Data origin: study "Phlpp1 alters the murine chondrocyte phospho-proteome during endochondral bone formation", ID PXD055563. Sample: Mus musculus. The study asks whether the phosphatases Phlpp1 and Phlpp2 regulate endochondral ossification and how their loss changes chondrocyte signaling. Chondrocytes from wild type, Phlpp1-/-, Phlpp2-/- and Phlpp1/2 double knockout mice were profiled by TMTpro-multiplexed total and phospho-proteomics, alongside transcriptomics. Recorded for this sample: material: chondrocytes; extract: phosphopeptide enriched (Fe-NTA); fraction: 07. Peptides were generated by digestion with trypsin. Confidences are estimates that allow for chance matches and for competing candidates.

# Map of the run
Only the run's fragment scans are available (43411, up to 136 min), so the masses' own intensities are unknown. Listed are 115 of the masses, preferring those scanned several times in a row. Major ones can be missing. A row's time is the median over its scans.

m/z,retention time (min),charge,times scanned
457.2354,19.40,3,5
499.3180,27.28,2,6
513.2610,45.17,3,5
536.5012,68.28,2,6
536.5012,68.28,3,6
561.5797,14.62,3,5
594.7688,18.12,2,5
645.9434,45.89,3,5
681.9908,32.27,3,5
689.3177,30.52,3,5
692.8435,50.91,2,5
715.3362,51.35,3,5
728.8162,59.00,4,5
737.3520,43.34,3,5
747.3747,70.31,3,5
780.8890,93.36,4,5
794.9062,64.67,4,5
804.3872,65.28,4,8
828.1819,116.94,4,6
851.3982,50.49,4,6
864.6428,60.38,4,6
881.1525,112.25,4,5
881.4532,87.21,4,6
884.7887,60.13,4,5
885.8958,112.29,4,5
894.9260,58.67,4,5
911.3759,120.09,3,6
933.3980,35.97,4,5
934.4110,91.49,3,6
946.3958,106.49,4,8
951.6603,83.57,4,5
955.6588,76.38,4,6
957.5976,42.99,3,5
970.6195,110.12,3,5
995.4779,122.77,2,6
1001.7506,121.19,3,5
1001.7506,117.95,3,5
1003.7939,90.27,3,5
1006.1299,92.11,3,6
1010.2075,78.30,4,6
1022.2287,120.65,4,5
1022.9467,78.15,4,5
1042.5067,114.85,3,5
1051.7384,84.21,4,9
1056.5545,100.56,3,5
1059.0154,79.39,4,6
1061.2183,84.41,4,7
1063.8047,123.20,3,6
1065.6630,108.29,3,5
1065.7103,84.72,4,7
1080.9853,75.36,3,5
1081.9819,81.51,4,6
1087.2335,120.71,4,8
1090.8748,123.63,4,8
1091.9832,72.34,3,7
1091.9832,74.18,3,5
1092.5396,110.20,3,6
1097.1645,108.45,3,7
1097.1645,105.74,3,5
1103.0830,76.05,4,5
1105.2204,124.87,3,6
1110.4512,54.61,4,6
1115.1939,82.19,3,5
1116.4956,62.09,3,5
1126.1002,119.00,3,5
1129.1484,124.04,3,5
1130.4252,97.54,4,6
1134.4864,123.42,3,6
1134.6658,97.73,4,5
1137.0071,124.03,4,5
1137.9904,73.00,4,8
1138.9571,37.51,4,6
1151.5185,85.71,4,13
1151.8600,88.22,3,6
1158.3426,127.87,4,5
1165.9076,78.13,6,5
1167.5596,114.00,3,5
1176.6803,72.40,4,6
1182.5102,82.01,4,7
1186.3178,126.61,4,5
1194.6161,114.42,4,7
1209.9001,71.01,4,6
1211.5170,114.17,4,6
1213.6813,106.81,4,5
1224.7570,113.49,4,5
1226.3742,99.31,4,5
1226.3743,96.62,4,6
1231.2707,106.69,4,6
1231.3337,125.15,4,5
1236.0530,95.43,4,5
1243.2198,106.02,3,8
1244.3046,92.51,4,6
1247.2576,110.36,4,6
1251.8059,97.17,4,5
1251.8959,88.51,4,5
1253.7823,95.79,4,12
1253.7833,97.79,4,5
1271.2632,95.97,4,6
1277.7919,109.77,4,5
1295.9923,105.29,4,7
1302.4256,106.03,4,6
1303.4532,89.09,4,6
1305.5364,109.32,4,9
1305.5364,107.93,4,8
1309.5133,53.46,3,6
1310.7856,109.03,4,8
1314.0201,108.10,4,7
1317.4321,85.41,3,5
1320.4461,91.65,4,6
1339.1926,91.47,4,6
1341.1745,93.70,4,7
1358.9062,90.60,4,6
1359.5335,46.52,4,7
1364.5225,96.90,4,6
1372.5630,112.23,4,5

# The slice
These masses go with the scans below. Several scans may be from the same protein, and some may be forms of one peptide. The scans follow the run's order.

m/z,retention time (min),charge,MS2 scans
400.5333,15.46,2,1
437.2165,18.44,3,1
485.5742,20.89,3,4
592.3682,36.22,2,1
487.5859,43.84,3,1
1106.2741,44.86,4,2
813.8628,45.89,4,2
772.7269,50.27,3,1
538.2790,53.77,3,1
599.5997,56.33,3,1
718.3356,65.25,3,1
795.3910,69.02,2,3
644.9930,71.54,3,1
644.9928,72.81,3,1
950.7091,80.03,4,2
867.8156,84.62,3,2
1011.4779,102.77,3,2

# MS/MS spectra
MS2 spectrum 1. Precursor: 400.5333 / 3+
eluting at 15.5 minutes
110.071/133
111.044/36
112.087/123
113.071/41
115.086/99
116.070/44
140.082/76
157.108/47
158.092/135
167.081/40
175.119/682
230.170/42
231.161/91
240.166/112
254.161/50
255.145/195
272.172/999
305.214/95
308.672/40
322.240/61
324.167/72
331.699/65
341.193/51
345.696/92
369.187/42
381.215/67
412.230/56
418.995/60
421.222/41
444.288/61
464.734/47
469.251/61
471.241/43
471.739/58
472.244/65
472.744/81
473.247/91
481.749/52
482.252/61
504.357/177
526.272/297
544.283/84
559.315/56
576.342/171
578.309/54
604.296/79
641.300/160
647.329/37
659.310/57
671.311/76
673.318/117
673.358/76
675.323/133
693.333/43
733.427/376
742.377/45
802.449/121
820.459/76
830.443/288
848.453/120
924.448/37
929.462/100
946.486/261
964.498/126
Interpreted peaks: 112.09: Imm-R-NH3 | 157.11: y1-H2O+ | 158.09: y1-NH3+ | 175.12: y1+ | 231.16: b1++ | 254.16: y2-H2O+ | 255.15: y2-NH3+ | 272.17: y2+ | 305.21: cleaved tag | 308.67: b3-NH3++ | 341.19: y3-H3PO4+ | 345.70: b4++ | 381.22: b5++ | 412.23: y4-H3PO4+ | 469.25: y5-H3PO4+ | 526.27: y6-H3PO4+ | 559.32: b2-NH3+ | 576.34: b2+ | 641.30: y7-H3PO4+ | 673.36: b4-NH3+ | 830.44: b6-H3PO4+
Candidates: {"(+304.21)-RDGGAS(+79.97)PR": 0.99}

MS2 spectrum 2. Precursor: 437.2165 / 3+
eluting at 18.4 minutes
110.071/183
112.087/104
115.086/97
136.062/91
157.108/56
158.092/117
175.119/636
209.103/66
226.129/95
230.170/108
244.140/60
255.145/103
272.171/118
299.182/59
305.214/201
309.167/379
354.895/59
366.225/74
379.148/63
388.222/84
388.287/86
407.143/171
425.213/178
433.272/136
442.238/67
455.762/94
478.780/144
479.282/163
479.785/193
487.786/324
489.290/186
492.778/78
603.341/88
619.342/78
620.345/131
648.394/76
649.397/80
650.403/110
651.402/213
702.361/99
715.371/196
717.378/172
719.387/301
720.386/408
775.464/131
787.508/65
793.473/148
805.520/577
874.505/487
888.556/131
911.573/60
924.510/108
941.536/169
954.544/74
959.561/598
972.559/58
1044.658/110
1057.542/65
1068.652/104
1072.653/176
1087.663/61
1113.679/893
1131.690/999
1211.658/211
Interpreted peaks: 112.09: Imm-R-NH3 | 157.11: y1-H2O+ | 158.09: y1-NH3+ | 175.12: y1+ | 305.21: cleaved tag | 433.27: b1+ | 442.24: b4++
Candidates: {"(+304.21)-QT(+79.97)LRT(+79.97)AR": 0.40}

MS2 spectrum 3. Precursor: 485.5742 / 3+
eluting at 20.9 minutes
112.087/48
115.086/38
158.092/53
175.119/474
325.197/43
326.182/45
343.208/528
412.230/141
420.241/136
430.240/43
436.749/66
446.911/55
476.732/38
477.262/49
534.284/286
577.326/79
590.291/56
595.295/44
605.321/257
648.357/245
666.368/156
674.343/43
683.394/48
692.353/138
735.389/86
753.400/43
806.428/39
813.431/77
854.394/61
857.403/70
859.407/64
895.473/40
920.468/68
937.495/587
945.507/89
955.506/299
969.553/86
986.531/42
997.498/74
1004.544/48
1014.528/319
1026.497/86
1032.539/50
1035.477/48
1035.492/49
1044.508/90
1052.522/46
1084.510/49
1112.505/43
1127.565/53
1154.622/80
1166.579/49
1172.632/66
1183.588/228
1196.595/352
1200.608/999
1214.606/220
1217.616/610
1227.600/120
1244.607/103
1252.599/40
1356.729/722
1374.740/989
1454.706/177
Interpreted peaks: 112.09: Imm-R-NH3 | 158.09: y1-NH3+ | 175.12: y1+ | 325.20: y3-H2O+ | 326.18: y3-NH3+ | 343.21: y3+ | 412.23: y4-H2O+ | 420.24: b1+ | 430.24: y4+ | 477.26: b2+ | 534.28: b3+ | 577.33: a4+ | 605.32: b4+ | 666.37: y6-NH3+ | 674.34: b5-H3PO4+ | 683.39: y6+ | 937.50: y10-H3PO4+ | 1014.53: b8-H3PO4+ | 1035.48: y10+ | 1084.51: a8+ | 1112.51: b8+ | 1454.71: precursor+
Candidates: {"(+304.21)-DGGAS(+79.97)PRSPAR": 0.80, "(+304.21)-DGGASPRS(+79.97)PAR": 0.20}
The doubt is over which residue is modified.

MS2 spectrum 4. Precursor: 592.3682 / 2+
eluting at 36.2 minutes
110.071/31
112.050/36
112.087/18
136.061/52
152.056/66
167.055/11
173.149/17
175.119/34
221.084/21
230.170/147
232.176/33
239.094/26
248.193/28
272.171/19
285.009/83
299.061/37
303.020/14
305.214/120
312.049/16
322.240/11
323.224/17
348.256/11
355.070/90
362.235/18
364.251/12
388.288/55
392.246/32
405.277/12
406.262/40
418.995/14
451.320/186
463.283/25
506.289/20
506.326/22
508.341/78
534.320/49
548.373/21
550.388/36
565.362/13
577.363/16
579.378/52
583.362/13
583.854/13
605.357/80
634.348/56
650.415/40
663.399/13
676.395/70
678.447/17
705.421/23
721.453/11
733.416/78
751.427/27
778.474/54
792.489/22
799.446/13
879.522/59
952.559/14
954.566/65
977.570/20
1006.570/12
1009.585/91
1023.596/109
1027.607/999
Interpreted peaks: 305.21: cleaved tag | 406.26: b1+ | 451.32: y1+ | 463.28: b2+ | 506.33: a3+ | 508.34: y2+ | 534.32: b3+ | 577.36: a4+ | 579.38: y3+ | 583.36: precursor-H2O++ | 583.85: precursor-NH3++ | 605.36: b4+ | 650.42: y4+ | 676.40: b5+ | 705.42: a6+ | 721.45: y5+ | 733.42: b6+ | 778.47: y6+
Candidates: {"(+304.21)-TGAAAGK(+304.21)": 0.99}

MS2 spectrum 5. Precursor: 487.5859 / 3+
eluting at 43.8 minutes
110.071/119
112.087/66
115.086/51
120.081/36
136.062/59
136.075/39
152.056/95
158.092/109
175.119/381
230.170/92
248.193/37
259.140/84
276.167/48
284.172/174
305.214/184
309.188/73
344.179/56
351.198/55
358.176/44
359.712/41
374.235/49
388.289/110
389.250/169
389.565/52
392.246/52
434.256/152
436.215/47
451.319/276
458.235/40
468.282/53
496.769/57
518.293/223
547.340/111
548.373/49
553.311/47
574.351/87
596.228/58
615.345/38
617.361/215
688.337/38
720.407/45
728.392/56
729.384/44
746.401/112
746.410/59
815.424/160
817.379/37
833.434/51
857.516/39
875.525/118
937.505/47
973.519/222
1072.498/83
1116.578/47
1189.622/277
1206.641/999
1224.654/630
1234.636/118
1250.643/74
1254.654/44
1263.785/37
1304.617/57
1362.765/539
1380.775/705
Interpreted peaks: 112.09: Imm-R-NH3 | 158.09: y1-NH3+ | 175.12: y1+ | 259.14: y2-NH3+ | 276.17: y2+ | 305.21: cleaved tag | 309.19: y5++ | 344.18: internal-ELT | 358.18: b3++ | 389.25: y3+ | 392.25: b1+ | 518.29: y4+ | 617.36: y5+ | 728.39: y6-H2O+ | 729.38: y6-NH3+ | 746.40: y6+ | 746.41: b4-H3PO4+ | 815.42: y7-H3PO4+ | 1072.50: b6+
Candidates: {"(+304.21)-SRS(+79.97)EVELTR": 0.80, "(+304.21)-S(+79.97)RSEVELTR": 0.20}
The doubt is over which residue is modified.

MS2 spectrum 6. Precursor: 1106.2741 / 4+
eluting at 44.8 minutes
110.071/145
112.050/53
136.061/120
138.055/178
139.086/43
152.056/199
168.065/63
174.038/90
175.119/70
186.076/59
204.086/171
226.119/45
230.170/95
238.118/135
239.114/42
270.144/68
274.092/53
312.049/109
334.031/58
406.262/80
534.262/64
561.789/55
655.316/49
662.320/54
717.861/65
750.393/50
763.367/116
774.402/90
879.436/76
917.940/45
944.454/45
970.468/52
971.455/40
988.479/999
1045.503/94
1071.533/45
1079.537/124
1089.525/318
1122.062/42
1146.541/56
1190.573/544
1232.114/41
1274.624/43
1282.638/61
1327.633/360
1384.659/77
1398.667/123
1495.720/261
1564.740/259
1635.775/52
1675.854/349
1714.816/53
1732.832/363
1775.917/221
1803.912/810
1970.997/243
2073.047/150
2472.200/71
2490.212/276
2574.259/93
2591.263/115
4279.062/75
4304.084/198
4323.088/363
Interpreted peaks: 110.07: Imm-H | 175.12: y1+ | 226.12: internal-PQ | 239.11: internal-HT | 270.14: internal-PAT | 406.26: b1+ | 534.26: y5+ | 561.79: b7++ | 655.32: y12-H2O++ | 662.32: y6+ | 717.86: b10++ | 750.39: b4+ | 763.37: y7+ | 774.40: b11++ | 879.44: b5+ | 970.47: y9-H2O+ | 971.46: y9-NH3+ | 988.48: y9+ | 1089.53: y10+ | 1122.06: b18-H2O++ | 1190.57: y11+ | 1327.63: y12+ | 1398.67: y13+ | 1495.72: y14+ | 1564.74: y15-H3PO4+ | 1635.78: y16-H3PO4+ | 1675.85: b12+ | 1732.83: y17-H3PO4+ | 1775.92: a13+ | 1803.91: b13+ | 2073.05: b16+ | 2574.26: b21-H2O+
Candidates: {"(+304.21)-TQSEESRPQSLQQPATSTTETPAS(+79.97)PAHTTPQTQNTSGR": 0.95}

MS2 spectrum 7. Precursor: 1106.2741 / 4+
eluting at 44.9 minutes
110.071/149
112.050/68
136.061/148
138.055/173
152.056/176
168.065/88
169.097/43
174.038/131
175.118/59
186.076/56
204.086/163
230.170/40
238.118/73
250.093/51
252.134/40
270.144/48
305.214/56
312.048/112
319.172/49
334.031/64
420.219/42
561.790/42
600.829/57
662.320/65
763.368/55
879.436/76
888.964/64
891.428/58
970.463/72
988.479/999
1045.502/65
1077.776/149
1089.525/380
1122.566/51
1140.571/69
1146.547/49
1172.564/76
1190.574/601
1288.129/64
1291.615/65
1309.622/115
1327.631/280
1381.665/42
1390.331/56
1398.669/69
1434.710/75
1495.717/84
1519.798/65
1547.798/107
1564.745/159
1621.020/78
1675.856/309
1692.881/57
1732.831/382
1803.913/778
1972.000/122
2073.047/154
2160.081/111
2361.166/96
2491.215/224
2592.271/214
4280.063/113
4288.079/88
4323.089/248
Same precursor as scan 6 and at about the same time. Shared peaks include scan 6's y6+, y7+, y9+, y10+, y11+, y12+, y13+ and y14+.
Interpreted peaks: 110.07: Imm-H | 169.10: internal-PA | 175.12: y1+ | 252.13: internal-PAT-H2O | 270.14: internal-PAT | 305.21: cleaved tag | 319.17: y3+ | 420.22: y4+ | 561.79: b7++ | 662.32: y6+ | 763.37: y7+ | 879.44: b5+ | 891.43: y8+ | 970.46: y9-H2O+ | 988.48: y9+ | 1089.53: y10+ | 1122.57: b7+ | 1172.56: y11-H2O+ | 1190.57: y11+ | 1288.13: b21-NH3++ | 1309.62: y12-H2O+ | 1327.63: y12+ | 1398.67: y13+ | 1434.71: b10+ | 1495.72: y14+ | 1519.80: a11+ | 1547.80: b11+ | 1564.75: y15-H3PO4+ | 1675.86: b12+ | 1732.83: y17-H3PO4+ | 1803.91: b13+ | 1972.00: b15+ | 2073.05: b16+ | 2160.08: b17+ | 2491.22: b20+ | 2592.27: b21+
Candidates: {"(+304.21)-TQSEESRPQSLQQPATSTTETPAS(+79.97)PAHTTPQTQNTSGR": 0.99}

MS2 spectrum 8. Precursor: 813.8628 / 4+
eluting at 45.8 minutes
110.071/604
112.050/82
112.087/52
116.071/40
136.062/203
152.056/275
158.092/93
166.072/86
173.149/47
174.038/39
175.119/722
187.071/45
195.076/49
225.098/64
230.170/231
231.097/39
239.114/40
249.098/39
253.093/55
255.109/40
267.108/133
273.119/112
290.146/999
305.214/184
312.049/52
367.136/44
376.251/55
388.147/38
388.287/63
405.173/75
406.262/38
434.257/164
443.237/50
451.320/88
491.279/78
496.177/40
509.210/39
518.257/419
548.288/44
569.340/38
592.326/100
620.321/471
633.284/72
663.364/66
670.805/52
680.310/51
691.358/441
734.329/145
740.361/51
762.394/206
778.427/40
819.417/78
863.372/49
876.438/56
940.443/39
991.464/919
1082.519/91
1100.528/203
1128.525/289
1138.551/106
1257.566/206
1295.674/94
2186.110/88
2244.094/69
Interpreted peaks: 110.07: Imm-H | 112.09: Imm-R-NH3 | 158.09: y1-NH3+ | 175.12: y1+ | 187.07: internal-GE | 225.10: internal-DH-CO | 231.10: internal-ET | 239.11: internal-HE-CO | 249.10: internal-HE-H2O | 253.09: internal-DH | 267.11: internal-HE | 273.12: y2-NH3+ | 290.15: y2+ | 305.21: cleaved tag | 367.14: internal-GGDH | 388.15: y3-NH3+ | 405.17: y3+ | 406.26: a1+ | 434.26: b1+ | 491.28: b2+ | 518.26: y4+ | 592.33: a3+ | 620.32: b3+ | 633.28: y5+ | 663.36: a4+ | 670.81: b11-H2O++ | 691.36: b4+ | 734.33: y6+ | 740.36: y10-H3PO4++ | 762.39: b5+ | 778.43: internal-DK(+304.21)ET | 819.42: b6+ | 863.37: y7+ | 876.44: b7+ | 991.46: b8+ | 1100.53: a9+ | 1128.53: b9+ | 1257.57: b10+ | 1295.67: y8+
Candidates: {"(+304.21)-EGEAAGGDHETESTS(+79.97)DK(+304.21)ETDIDDR": 0.55, "(+304.21)-EGEAAGGDHET(+79.97)ESTSDK(+304.21)ETDIDDR": 0.30, "(+304.21)-EGEAAGGDHETES(+79.97)TSDK(+304.21)ETDIDDR": 0.10}
The doubt is over which residue is modified.

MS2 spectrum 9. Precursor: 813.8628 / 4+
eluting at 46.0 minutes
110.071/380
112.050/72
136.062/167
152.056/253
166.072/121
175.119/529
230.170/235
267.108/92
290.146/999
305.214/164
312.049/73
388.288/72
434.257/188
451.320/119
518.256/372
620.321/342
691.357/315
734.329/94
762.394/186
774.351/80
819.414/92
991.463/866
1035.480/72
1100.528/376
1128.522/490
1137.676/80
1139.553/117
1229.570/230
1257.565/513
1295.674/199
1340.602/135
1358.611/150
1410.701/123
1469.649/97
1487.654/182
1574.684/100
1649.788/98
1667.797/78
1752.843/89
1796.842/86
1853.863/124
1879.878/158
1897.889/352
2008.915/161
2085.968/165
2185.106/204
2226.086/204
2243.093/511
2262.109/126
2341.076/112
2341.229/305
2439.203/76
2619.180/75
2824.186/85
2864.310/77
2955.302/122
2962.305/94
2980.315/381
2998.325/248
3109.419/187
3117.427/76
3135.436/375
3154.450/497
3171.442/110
Interpreted peaks: 110.07: Imm-H | 175.12: y1+ | 267.11: internal-HE | 290.15: y2+ | 305.21: cleaved tag | 434.26: b1+ | 518.26: y4+ | 620.32: b3+ | 691.36: b4+ | 734.33: y6+ | 762.39: b5+ | 819.41: b6+ | 991.46: b8+ | 1100.53: a9+ | 1128.52: b9+ | 1229.57: a10+ | 1257.57: b10+ | 1295.67: y8+ | 1340.60: b11-H2O+ | 1358.61: b11+ | 1410.70: y9+ | 1469.65: b12-H2O+ | 1487.65: b12+ | 1574.68: b13+ | 1667.80: y12-H3PO4+ | 1796.84: y13-H3PO4+ | 1897.89: y14-H3PO4+ | 2980.32: b23-H3PO4+
Candidates: {"(+304.21)-EGEAAGGDHETESTS(+79.97)DK(+304.21)ETDIDDR": 0.75, "(+304.21)-EGEAAGGDHETEST(+79.97)SDK(+304.21)ETDIDDR": 0.15, "(+304.21)-EGEAAGGDHETES(+79.97)TSDK(+304.21)ETDIDDR": 0.10}
The doubt is over which residue is modified.

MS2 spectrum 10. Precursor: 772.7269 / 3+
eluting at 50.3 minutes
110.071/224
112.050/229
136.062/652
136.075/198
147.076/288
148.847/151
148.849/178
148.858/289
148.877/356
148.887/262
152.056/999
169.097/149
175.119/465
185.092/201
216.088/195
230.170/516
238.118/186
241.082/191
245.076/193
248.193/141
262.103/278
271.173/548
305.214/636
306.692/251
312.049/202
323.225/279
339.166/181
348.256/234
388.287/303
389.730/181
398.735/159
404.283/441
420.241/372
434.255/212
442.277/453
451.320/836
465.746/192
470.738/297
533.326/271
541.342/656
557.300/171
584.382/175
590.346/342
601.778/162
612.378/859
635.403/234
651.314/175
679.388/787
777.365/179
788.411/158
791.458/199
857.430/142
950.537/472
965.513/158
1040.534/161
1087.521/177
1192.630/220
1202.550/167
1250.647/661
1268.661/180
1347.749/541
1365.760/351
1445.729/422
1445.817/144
Interpreted peaks: 110.07: Imm-H | 175.12: y1+ | 271.17: b2++ | 305.21: cleaved tag | 306.69: b3++ | 389.73: b5-H2O++ | 398.74: b5++ | 404.28: b1+ | 434.26: b6++ | 442.28: y4+ | 541.34: b2+ | 584.38: a3+ | 612.38: b3+ | 679.39: y7-H3PO4+ | 777.37: y7+ | 950.54: b7-H2O+ | 965.51: y10-H3PO4+ | 1250.65: y13-H3PO4+
Candidates: {"(+304.21)-VHAPSATPSTSAQPAS(+79.97)PVAR": 0.99}

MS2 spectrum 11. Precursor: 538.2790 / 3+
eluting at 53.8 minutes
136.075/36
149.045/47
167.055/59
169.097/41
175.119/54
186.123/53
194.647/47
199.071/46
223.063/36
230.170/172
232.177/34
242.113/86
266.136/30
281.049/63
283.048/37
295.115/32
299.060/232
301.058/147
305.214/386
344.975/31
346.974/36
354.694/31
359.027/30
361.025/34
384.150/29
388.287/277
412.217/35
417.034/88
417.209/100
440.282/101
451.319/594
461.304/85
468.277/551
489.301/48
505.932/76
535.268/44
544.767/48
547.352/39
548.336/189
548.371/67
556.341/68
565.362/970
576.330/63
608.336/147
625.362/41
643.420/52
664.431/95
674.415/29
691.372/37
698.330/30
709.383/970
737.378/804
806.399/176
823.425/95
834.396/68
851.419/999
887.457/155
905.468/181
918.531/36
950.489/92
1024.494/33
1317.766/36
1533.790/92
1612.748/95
Interpreted peaks: 136.08: Imm-Y | 305.21: cleaved tag | 440.28: a1+ | 451.32: y1+ | 468.28: b1+ | 547.35: y2-H2O+ | 548.34: y2-NH3+ | 565.36: y2+ | 608.34: b3-H3PO4+ | 664.43: y3+ | 737.38: b4-H3PO4+ | 851.42: b5-H3PO4+ | 950.49: b6-H3PO4+
Candidates: {"(+304.21)-YAS(+79.97)ENVNK(+304.21)": 0.99}

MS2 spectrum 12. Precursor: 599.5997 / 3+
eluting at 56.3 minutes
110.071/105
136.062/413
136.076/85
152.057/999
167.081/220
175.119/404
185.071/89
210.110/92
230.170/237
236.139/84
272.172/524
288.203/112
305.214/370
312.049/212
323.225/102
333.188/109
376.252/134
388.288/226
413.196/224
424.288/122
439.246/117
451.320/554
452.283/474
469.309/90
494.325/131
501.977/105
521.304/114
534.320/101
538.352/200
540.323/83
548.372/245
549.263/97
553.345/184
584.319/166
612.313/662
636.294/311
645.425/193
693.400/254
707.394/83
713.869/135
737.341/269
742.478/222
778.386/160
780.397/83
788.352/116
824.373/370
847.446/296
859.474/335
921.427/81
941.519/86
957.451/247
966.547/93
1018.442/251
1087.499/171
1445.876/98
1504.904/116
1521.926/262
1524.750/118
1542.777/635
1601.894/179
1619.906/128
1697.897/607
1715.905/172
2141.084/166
Interpreted peaks: 175.12: y1+ | 305.21: cleaved tag | 333.19: y3+ | 424.29: a1+ | 452.28: b1+ | 549.26: y5+ | 584.32: a2+ | 612.31: b2+ | 636.29: y6+ | 737.34: y7+ | 778.39: b4-H3PO4+ | 824.37: y8+ | 921.43: y9+ | 1087.50: y11-H3PO4+
Candidates: {"(+304.21)-FC(+57.02)PS(+79.97)PSTSSEGTR": 0.99}

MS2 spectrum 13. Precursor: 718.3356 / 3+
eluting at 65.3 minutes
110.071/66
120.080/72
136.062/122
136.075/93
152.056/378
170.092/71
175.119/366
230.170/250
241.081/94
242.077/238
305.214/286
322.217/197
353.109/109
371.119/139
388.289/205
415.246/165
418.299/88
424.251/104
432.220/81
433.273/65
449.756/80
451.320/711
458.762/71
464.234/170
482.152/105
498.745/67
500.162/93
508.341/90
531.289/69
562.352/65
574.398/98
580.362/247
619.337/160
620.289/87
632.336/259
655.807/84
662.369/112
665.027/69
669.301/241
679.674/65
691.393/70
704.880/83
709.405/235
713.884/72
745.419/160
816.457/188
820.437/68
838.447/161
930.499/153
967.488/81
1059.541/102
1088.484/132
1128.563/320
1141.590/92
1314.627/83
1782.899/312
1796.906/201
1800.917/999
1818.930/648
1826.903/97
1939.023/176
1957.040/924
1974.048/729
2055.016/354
Interpreted peaks: 175.12: y1+ | 305.21: cleaved tag | 322.22: b3-H3PO4++ | 415.25: b5-H3PO4++ | 418.30: b1+ | 432.22: y3+ | 464.23: b5++ | 498.75: b6-H3PO4++ | 531.29: y4+ | 574.40: b2+ | 620.29: b8-H3PO4++ | 632.34: y5+ | 655.81: b9-H3PO4++ | 745.42: y6+ | 816.46: y7+ | 930.50: y8+ | 1059.54: y9+ | 1128.56: y10-H3PO4+ | 1314.63: y12-H3PO4+
Candidates: {"(+304.21)-LRS(+79.97)ADS(+79.97)ENALTVQER": 0.99}

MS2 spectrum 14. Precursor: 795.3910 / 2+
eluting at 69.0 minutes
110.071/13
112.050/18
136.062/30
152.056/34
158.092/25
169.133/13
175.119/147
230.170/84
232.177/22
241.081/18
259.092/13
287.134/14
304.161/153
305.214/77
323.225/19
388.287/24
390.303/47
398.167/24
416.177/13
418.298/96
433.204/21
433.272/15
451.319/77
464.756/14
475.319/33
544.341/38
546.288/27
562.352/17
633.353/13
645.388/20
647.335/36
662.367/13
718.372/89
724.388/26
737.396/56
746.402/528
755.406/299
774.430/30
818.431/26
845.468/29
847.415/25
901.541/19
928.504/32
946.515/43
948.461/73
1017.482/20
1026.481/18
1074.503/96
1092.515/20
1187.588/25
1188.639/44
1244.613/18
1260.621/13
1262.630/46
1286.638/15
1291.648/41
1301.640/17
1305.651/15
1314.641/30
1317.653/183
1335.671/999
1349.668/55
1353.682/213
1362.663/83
Interpreted peaks: 158.09: y1-NH3+ | 175.12: y1+ | 287.13: y2-NH3+ | 304.16: y2+ | 305.21: cleaved tag | 390.30: a1+ | 416.18: y3-NH3+ | 418.30: b1+ | 433.20: y3+ | 475.32: b2+ | 544.34: b3-H3PO4+ | 546.29: y4+ | 645.39: b4-H3PO4+ | 647.34: y5+ | 718.37: y6+ | 746.40: precursor-H3PO4++ | 774.43: b5-H3PO4+ | 845.47: b6-H3PO4+ | 847.42: y7+ | 946.52: b7-H3PO4+ | 948.46: y8+ | 1017.48: y9-H3PO4+ | 1026.48: b7-H2O+ | 1074.50: y10-H3PO4+ | 1188.64: b9-H3PO4+
Candidates: {"(+304.21)-LGS(+79.97)TEATIEER": 0.90, "(+304.21)-LGST(+79.97)EATIEER": 0.10}
The doubt is over which residue is modified.

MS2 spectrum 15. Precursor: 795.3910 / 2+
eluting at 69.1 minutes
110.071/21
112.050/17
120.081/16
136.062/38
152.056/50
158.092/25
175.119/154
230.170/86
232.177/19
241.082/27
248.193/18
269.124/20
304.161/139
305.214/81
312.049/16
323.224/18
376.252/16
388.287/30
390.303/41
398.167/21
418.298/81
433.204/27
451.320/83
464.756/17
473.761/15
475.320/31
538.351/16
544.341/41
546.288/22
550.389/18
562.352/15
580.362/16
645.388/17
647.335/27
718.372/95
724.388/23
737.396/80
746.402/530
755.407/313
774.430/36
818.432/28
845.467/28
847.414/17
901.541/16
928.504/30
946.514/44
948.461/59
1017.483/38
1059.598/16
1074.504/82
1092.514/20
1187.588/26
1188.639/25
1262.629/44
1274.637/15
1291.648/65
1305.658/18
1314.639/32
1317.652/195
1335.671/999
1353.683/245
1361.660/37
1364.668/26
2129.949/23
The same precursor as scan 14 and at about the same time. The peaks in common include scan 14's y1+, y2+, y3+, y4+, y5+, y6+, y7+ and y8+.
Interpreted peaks: 158.09: y1-NH3+ | 175.12: y1+ | 304.16: y2+ | 305.21: cleaved tag | 390.30: a1+ | 418.30: b1+ | 433.20: y3+ | 475.32: b2+ | 544.34: b3-H3PO4+ | 546.29: y4+ | 645.39: b4-H3PO4+ | 647.34: y5+ | 718.37: y6+ | 746.40: precursor-H3PO4++ | 774.43: b5-H3PO4+ | 845.47: b6-H3PO4+ | 847.41: y7+ | 946.51: b7-H3PO4+ | 948.46: y8+ | 1017.48: y9-H3PO4+ | 1059.60: b8-H3PO4+ | 1074.50: y10-H3PO4+ | 1188.64: b9-H3PO4+
Candidates: {"(+304.21)-LGS(+79.97)TEATIEER": 0.95}

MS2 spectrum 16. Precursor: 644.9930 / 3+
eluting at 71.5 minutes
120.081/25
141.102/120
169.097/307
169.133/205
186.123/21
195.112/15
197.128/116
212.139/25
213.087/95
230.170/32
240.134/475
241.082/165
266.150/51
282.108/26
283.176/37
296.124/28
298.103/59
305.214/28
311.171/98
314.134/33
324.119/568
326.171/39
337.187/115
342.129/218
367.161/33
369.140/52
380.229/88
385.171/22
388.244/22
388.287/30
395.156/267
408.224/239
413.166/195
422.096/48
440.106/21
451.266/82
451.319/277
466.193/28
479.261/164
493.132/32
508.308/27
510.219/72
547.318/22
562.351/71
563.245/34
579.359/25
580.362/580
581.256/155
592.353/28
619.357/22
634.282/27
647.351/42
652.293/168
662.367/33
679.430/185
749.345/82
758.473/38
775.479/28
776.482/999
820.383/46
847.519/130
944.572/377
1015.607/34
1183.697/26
Interpreted peaks: 141.10: internal-AP-CO | 169.10: internal-AP | 169.13: internal-PV-CO | 197.13: internal-PV | 240.13: internal-APA | 241.08: b2-H3PO4+ | 266.15: internal-PAP | 305.21: cleaved tag | 311.17: internal-APAA | 326.17: internal-PVE | 337.19: internal-PAAP | 342.13: b3-H3PO4+ | 380.23: y4-NH3++ | 408.22: internal-PAAPA | 413.17: b4-H3PO4+ | 422.10: b3-H2O+ | 440.11: b3+ | 451.32: y1+ | 479.26: internal-PAAPAA | 493.13: b4-H2O+ | 508.31: y7++ | 510.22: b5-H3PO4+ | 562.35: y2-H2O+ | 580.36: y2+ | 581.26: b6-H3PO4+ | 592.35: y9++ | 619.36: y10-NH3++ | 652.29: b7-H3PO4+ | 679.43: y3+ | 749.35: b8-H3PO4+ | 758.47: y4-H2O+ | 776.48: y4+ | 820.38: b9-H3PO4+ | 847.52: y5+ | 944.57: y6+ | 1015.61: y7+ | 1183.70: y9+
Candidates: {"(+42.01)-S(+79.97)ETAPAAPAAPAPVEK(+304.21)": 0.95}

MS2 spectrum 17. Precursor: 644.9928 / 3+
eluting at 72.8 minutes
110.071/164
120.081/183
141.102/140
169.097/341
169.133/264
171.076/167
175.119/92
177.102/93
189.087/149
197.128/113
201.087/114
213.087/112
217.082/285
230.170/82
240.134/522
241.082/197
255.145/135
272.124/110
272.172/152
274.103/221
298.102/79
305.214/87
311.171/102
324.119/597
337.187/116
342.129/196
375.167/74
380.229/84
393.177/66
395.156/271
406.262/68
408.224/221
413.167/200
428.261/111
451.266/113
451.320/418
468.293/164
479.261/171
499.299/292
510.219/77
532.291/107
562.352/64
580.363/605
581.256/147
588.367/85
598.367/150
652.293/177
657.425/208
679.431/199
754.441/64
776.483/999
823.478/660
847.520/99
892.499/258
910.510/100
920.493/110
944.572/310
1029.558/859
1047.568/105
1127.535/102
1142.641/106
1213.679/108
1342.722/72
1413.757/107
The same precursor as scan 16. Recurring here: that scan's y1+, y2+, y3+, y4+, y5+ and y6+.
Interpreted peaks: 240.13: internal-APA | 241.08: b2-H3PO4+ | 305.21: cleaved tag | 311.17: internal-APAA | 337.19: internal-PAAP | 342.13: b3-H3PO4+ | 380.23: y4-NH3++ | 408.22: internal-PAAPA | 413.17: b4-H3PO4+ | 451.32: y1+ | 479.26: internal-PAAPAA | 499.30: y7-H2O++ | 510.22: b5-H3PO4+ | 562.35: y2-H2O+ | 580.36: y2+ | 581.26: b6-H3PO4+ | 652.29: b7-H3PO4+ | 679.43: y3+ | 776.48: y4+ | 847.52: y5+ | 944.57: y6+
Candidates: {"(+42.01)-S(+79.97)ETAPAAPAAPAPVEK(+304.21)": 0.60, "(+42.01)-SET(+79.97)APAAPAAPAPVEK(+304.21)": 0.40}
The doubt is over which residue is modified.

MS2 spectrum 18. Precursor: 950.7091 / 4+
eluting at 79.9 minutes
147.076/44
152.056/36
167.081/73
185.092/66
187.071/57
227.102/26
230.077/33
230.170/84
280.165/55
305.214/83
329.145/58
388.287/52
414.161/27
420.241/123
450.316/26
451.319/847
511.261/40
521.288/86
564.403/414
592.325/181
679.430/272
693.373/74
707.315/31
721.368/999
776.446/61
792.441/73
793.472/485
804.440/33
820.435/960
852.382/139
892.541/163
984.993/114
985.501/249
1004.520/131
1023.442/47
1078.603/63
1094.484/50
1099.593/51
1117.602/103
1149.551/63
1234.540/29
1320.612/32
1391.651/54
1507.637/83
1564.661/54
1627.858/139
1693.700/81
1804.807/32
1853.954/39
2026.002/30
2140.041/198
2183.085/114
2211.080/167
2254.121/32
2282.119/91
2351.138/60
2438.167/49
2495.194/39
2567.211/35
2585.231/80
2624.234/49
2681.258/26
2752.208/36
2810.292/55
Interpreted peaks: 167.08: internal-PS-H2O | 185.09: internal-PS | 187.07: internal-GE | 227.10: internal-PE | 230.08: internal-ND | 305.21: cleaved tag | 329.15: internal-VND | 420.24: b1+ | 451.32: y1+ | 511.26: internal-PEQR | 521.29: b2+ | 564.40: y2+ | 592.33: b3+ | 679.43: y3+ | 693.37: a4+ | 721.37: b4+ | 776.45: y4-NH3+ | 792.44: a5+ | 793.47: y4+ | 820.44: b5+ | 892.54: y5+ | 984.99: b15++ | 985.50: b15++ M+1 | 1004.52: b7+ | 1078.60: y7+ | 1099.59: b8-H2O+ | 1117.60: b8+ | 1627.86: b12+ | 1853.95: b14+ | 2026.00: b16+ | 2140.04: b17+ | 2183.09: a18+ | 2211.08: b18+ | 2254.12: a19+ | 2282.12: b19+ | 2351.14: b20-H3PO4+ | 2438.17: b21-H3PO4+ | 2495.19: b22-H3PO4+ | 2585.23: y22-H3PO4+ | 2624.23: b23-H3PO4+ | 2681.26: b24-H3PO4+ | 2810.29: b25-H3PO4+
Candidates: {"(+304.21)-DTAEVPSLPEQRPEDGNAAS(+79.97)SGEGEVNDIK(+304.21)": 0.65, "(+304.21)-DTAEVPSLPEQRPEDGNAASS(+79.97)GEGEVNDIK(+304.21)": 0.35}
The doubt is over which residue is modified.

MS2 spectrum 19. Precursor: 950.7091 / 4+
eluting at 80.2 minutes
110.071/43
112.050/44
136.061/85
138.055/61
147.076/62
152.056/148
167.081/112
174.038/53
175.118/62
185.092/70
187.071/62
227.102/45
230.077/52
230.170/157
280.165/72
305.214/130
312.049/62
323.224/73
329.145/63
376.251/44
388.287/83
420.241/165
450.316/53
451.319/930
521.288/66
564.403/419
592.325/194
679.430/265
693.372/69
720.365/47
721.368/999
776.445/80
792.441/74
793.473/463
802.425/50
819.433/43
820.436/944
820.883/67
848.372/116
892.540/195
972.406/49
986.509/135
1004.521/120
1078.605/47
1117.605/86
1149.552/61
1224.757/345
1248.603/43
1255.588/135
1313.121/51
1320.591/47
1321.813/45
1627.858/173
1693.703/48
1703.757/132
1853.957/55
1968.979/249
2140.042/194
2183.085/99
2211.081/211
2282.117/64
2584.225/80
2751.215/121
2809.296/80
Interpreted peaks: 167.08: internal-PS-H2O | 185.09: internal-PS | 187.07: internal-GE | 227.10: internal-PE | 230.08: internal-ND | 305.21: cleaved tag | 329.15: internal-VND | 420.24: b1+ | 451.32: y1+ | 521.29: b2+ | 564.40: y2+ | 592.33: b3+ | 679.43: y3+ | 693.37: a4+ | 721.37: b4+ | 776.45: y4-NH3+ | 792.44: a5+ | 793.47: y4+ | 802.43: b5-H2O+ | 820.44: b5+ | 892.54: y5+ | 986.51: b7-H2O+ | 1004.52: b7+ | 1078.61: y7+ | 1117.61: b8+ | 1627.86: b12+ | 1853.96: b14+ | 1968.98: b15+ | 2140.04: b17+ | 2183.09: a18+ | 2211.08: b18+ | 2282.12: b19+
Candidates: {"(+304.21)-DTAEVPSLPEQRPEDGNAASS(+79.97)GEGEVNDIK(+304.21)": 0.50, "(+304.21)-DTAEVPSLPEQRPEDGNAAS(+79.97)SGEGEVNDIK(+304.21)": 0.45}
The doubt is over which residue is modified.

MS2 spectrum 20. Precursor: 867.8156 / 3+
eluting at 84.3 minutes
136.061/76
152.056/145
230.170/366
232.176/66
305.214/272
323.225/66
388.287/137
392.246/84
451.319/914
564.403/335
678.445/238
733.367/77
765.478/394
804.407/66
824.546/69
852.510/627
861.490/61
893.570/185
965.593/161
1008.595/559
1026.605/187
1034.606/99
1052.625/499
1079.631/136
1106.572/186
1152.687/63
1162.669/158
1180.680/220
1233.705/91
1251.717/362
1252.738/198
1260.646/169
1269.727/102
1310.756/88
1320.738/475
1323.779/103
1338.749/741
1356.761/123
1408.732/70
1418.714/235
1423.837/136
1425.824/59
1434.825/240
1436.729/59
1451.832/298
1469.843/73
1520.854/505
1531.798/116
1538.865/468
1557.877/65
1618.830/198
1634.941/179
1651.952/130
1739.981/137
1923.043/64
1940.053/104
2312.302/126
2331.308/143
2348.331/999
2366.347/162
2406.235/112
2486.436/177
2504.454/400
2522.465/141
Interpreted peaks: 305.21: cleaved tag | 392.25: b1+ | 451.32: y1+ | 564.40: y2+ | 678.45: y3+ | 765.48: y4+ | 824.55: b2+ | 852.51: y5+ | 893.57: b3-H3PO4+ | 965.59: y6+ | 1008.60: b4-H3PO4+ | 1034.61: y7-H2O+ | 1052.63: y7+ | 1079.63: b5-H3PO4+ | 1106.57: b4+ | 1180.68: b6-H3PO4+ | 1251.72: b7-H3PO4+ | 1252.74: y9+ | 1260.65: b6-H2O+ | 1323.78: y10+ | 1338.75: b8-H3PO4+ | 1408.73: a8+ | 1418.71: b8-H2O+ | 1436.73: b8+ | 1451.83: b9-H3PO4+ | 1531.80: b9-H2O+ | 1538.87: b10-H3PO4+ | 1618.83: b10-H2O+ | 1651.95: b11-H3PO4+ | 1940.05: b14-H3PO4+
Candidates: {"(+304.21)-SK(+304.21)S(+79.97)DATASISLSSNLK(+304.21)": 0.95}

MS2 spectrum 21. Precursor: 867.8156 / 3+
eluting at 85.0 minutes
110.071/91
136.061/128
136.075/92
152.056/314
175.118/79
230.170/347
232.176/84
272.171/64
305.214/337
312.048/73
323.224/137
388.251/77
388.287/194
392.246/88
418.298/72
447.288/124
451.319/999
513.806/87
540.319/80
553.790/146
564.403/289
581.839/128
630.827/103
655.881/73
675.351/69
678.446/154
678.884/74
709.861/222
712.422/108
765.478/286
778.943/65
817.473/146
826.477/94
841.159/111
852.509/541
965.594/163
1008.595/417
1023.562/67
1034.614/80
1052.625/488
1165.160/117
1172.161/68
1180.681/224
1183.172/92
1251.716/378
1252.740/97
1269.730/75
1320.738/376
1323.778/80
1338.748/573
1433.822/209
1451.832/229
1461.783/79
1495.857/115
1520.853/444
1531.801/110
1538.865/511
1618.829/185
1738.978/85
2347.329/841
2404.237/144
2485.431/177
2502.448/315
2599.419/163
The same precursor as scan 20. Recurring here: scan 20's y2+, y3+, y4+, y5+, y6+, y7+, y9+ and y10+.
Interpreted peaks: 305.21: cleaved tag | 392.25: b1+ | 447.29: b3-H3PO4++ | 451.32: y1+ | 540.32: b5-H3PO4++ | 553.79: b4++ | 564.40: y2+ | 630.83: b6-H2O++ | 675.35: b7++ | 678.45: y3+ | 709.86: b8-H2O++ | 765.48: y4+ | 826.48: b11-H3PO4++ | 852.51: y5+ | 965.59: y6+ | 1008.60: b4-H3PO4+ | 1034.61: y7-H2O+ | 1052.63: y7+ | 1180.68: b6-H3PO4+ | 1251.72: b7-H3PO4+ | 1252.74: y9+ | 1323.78: y10+ | 1338.75: b8-H3PO4+ | 1451.83: b9-H3PO4+ | 1495.86: y12+ | 1531.80: b9-H2O+ | 1538.87: b10-H3PO4+ | 1618.83: b10-H2O+ | 1738.98: b12-H3PO4+
Candidates: {"(+304.21)-SK(+304.21)S(+79.97)DATASISLSSNLK(+304.21)": 0.95}

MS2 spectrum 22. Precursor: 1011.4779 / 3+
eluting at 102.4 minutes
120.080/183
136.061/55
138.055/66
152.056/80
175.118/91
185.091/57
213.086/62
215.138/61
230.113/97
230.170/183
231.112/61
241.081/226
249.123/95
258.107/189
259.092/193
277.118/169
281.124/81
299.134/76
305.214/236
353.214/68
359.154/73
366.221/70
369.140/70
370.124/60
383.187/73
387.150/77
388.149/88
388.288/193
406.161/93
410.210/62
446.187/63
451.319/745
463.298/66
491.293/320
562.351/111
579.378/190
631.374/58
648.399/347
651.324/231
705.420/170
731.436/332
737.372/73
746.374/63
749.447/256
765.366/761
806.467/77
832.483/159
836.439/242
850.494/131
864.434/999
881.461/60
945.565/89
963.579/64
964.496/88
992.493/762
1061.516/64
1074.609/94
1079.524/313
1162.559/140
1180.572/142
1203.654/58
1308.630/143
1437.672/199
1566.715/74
Interpreted peaks: 120.08: Imm-F | 215.14: internal-LT | 230.11: internal-TQ | 241.08: internal-EE-H2O | 249.12: internal-EF-CO | 258.11: internal-QE | 259.09: internal-EE | 277.12: internal-EF | 305.21: cleaved tag | 359.15: internal-TQE | 369.14: internal-QEE-H2O | 387.15: internal-QEE | 388.15: internal-EEF-H2O | 406.16: internal-EEF | 446.19: internal-STQE | 451.32: y1+ | 463.30: a1+ | 491.29: b1+ | 562.35: y2-NH3+ | 579.38: y2+ | 648.40: y3-H3PO4+ | 651.32: b2+ | 737.37: a3+ | 746.37: y3+ | 749.45: y4-H3PO4+ | 765.37: b3+ | 836.44: a4+ | 850.49: y5-H3PO4+ | 864.43: b4+ | 963.58: y6-H3PO4+ | 964.50: a5+ | 992.49: b5+ | 1061.52: b6-H2O+ | 1079.52: b6+ | 1162.56: b7-H2O+ | 1180.57: b7+ | 1308.63: b8+ | 1437.67: b9+ | 1566.72: b10+
Candidates: {"(+304.21)-WC(+57.02)NVQSTQEEFEELTTS(+79.97)QK(+304.21)": 0.99}

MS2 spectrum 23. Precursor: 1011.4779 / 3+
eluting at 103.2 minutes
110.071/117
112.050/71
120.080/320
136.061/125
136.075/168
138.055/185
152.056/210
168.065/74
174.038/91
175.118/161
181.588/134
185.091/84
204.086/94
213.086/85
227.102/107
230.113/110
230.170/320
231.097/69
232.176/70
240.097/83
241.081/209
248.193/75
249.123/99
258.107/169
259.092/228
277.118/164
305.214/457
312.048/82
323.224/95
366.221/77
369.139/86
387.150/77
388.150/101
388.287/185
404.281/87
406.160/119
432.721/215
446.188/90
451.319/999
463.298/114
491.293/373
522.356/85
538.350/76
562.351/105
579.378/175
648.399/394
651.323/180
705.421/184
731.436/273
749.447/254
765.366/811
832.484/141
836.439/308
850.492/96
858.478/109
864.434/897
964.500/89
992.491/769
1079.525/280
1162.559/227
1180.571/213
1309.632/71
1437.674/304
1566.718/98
The same precursor as scan 22. Shared peaks include that scan's b4+, b5+, b6+, b7+, b9+, b10+, y1+ and y2+.
Interpreted peaks: 120.08: Imm-F | 230.11: internal-TQ | 231.10: internal-EE-CO | 240.10: internal-QE-H2O | 241.08: internal-EE-H2O | 249.12: internal-EF-CO | 258.11: internal-QE | 259.09: internal-EE | 277.12: internal-EF | 305.21: cleaved tag | 369.14: internal-QEE-H2O | 387.15: internal-QEE | 388.15: internal-EEF-H2O | 406.16: internal-EEF | 446.19: internal-STQE | 451.32: y1+ | 463.30: a1+ | 491.29: b1+ | 562.35: y2-NH3+ | 579.38: y2+ | 648.40: y3-H3PO4+ | 651.32: b2+ | 749.45: y4-H3PO4+ | 765.37: b3+ | 836.44: a4+ | 850.49: y5-H3PO4+ | 864.43: b4+ | 964.50: a5+ | 992.49: b5+ | 1079.53: b6+ | 1162.56: b7-H2O+ | 1180.57: b7+ | 1437.67: b9+ | 1566.72: b10+
Candidates: {"(+304.21)-WC(+57.02)NVQSTQEEFEELTTS(+79.97)QK(+304.21)": 0.95}

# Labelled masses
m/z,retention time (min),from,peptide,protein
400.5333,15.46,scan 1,(+304.21)-RDGGAS(+79.97)PR,Slbp
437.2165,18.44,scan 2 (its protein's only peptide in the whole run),(+304.21)-QT(+79.97)LRT(+79.97)AR (only a guess),"Fcamr, if the peptide is right (rests on one peptide)"
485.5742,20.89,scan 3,(+304.21)-DGGAS(+79.97)PRSPAR (site uncertain),Slbp
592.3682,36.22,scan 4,(+304.21)-TGAAAGK(+304.21),H1-3
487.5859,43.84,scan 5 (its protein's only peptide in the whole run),(+304.21)-SRS(+79.97)EVELTR (site uncertain),Gmpr2 (rests on one peptide)
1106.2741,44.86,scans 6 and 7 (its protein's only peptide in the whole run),(+304.21)-TQSEESRPQSLQQPATSTTETPAS(+79.97)PAHTTPQTQNTSGR,Atf2 (rests on one peptide)
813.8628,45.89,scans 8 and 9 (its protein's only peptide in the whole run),(+304.21)-EGEAAGGDHETESTS(+79.97)DK(+304.21)ETDIDDR (site uncertain),Cds1 (rests on one peptide)
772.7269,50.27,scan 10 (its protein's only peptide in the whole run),(+304.21)-VHAPSATPSTSAQPAS(+79.97)PVAR,Sh2d3c (rests on one peptide)
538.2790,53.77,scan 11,(+304.21)-YAS(+79.97)ENVNK(+304.21),Rab1a (or a close relative)
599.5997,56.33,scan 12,(+304.21)-FC(+57.02)PS(+79.97)PSTSSEGTR,Dck
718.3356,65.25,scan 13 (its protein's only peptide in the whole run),(+304.21)-LRS(+79.97)ADS(+79.97)ENALTVQER,Map3k3 (rests on one peptide)
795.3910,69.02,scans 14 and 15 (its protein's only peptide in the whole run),(+304.21)-LGS(+79.97)TEATIEER,Wdr43 (rests on one peptide)
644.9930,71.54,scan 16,(+42.01)-S(+79.97)ETAPAAPAAPAPVEK(+304.21),H1-3
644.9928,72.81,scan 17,(+42.01)-S(+79.97)ETAPAAPAAPAPVEK(+304.21) (site uncertain),H1-3
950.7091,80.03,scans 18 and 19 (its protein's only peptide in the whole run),(+304.21)-DTAEVPSLPEQRPEDGNAAS(+79.97)SGEGEVNDIK(+304.21) (site uncertain),Nusap1 (rests on one peptide)
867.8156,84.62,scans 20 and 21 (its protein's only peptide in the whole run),(+304.21)-SK(+304.21)S(+79.97)DATASISLSSNLK(+304.21),Pi4kb (rests on one peptide)
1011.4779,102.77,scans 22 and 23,(+304.21)-WC(+57.02)NVQSTQEEFEELTTS(+79.97)QK(+304.21),Dck

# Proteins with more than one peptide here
- Scans 1 and 3: 2 peptides of Histone RNA hairpin-binding protein (Slbp, P97440). These scans cover residues 15-26 of its 275 residues.
- Scans 4, 16 and 17: 2 peptides of Histone H1.3 (H1-3, P43277). These scans cover residues 2-17 and 27-33 of its 221 residues.
- Scans 12, 22 and 23: 2 peptides of Deoxycytidine kinase (Dck, P43346). These scans cover residues 8-20 and 58-76 of its 260 residues.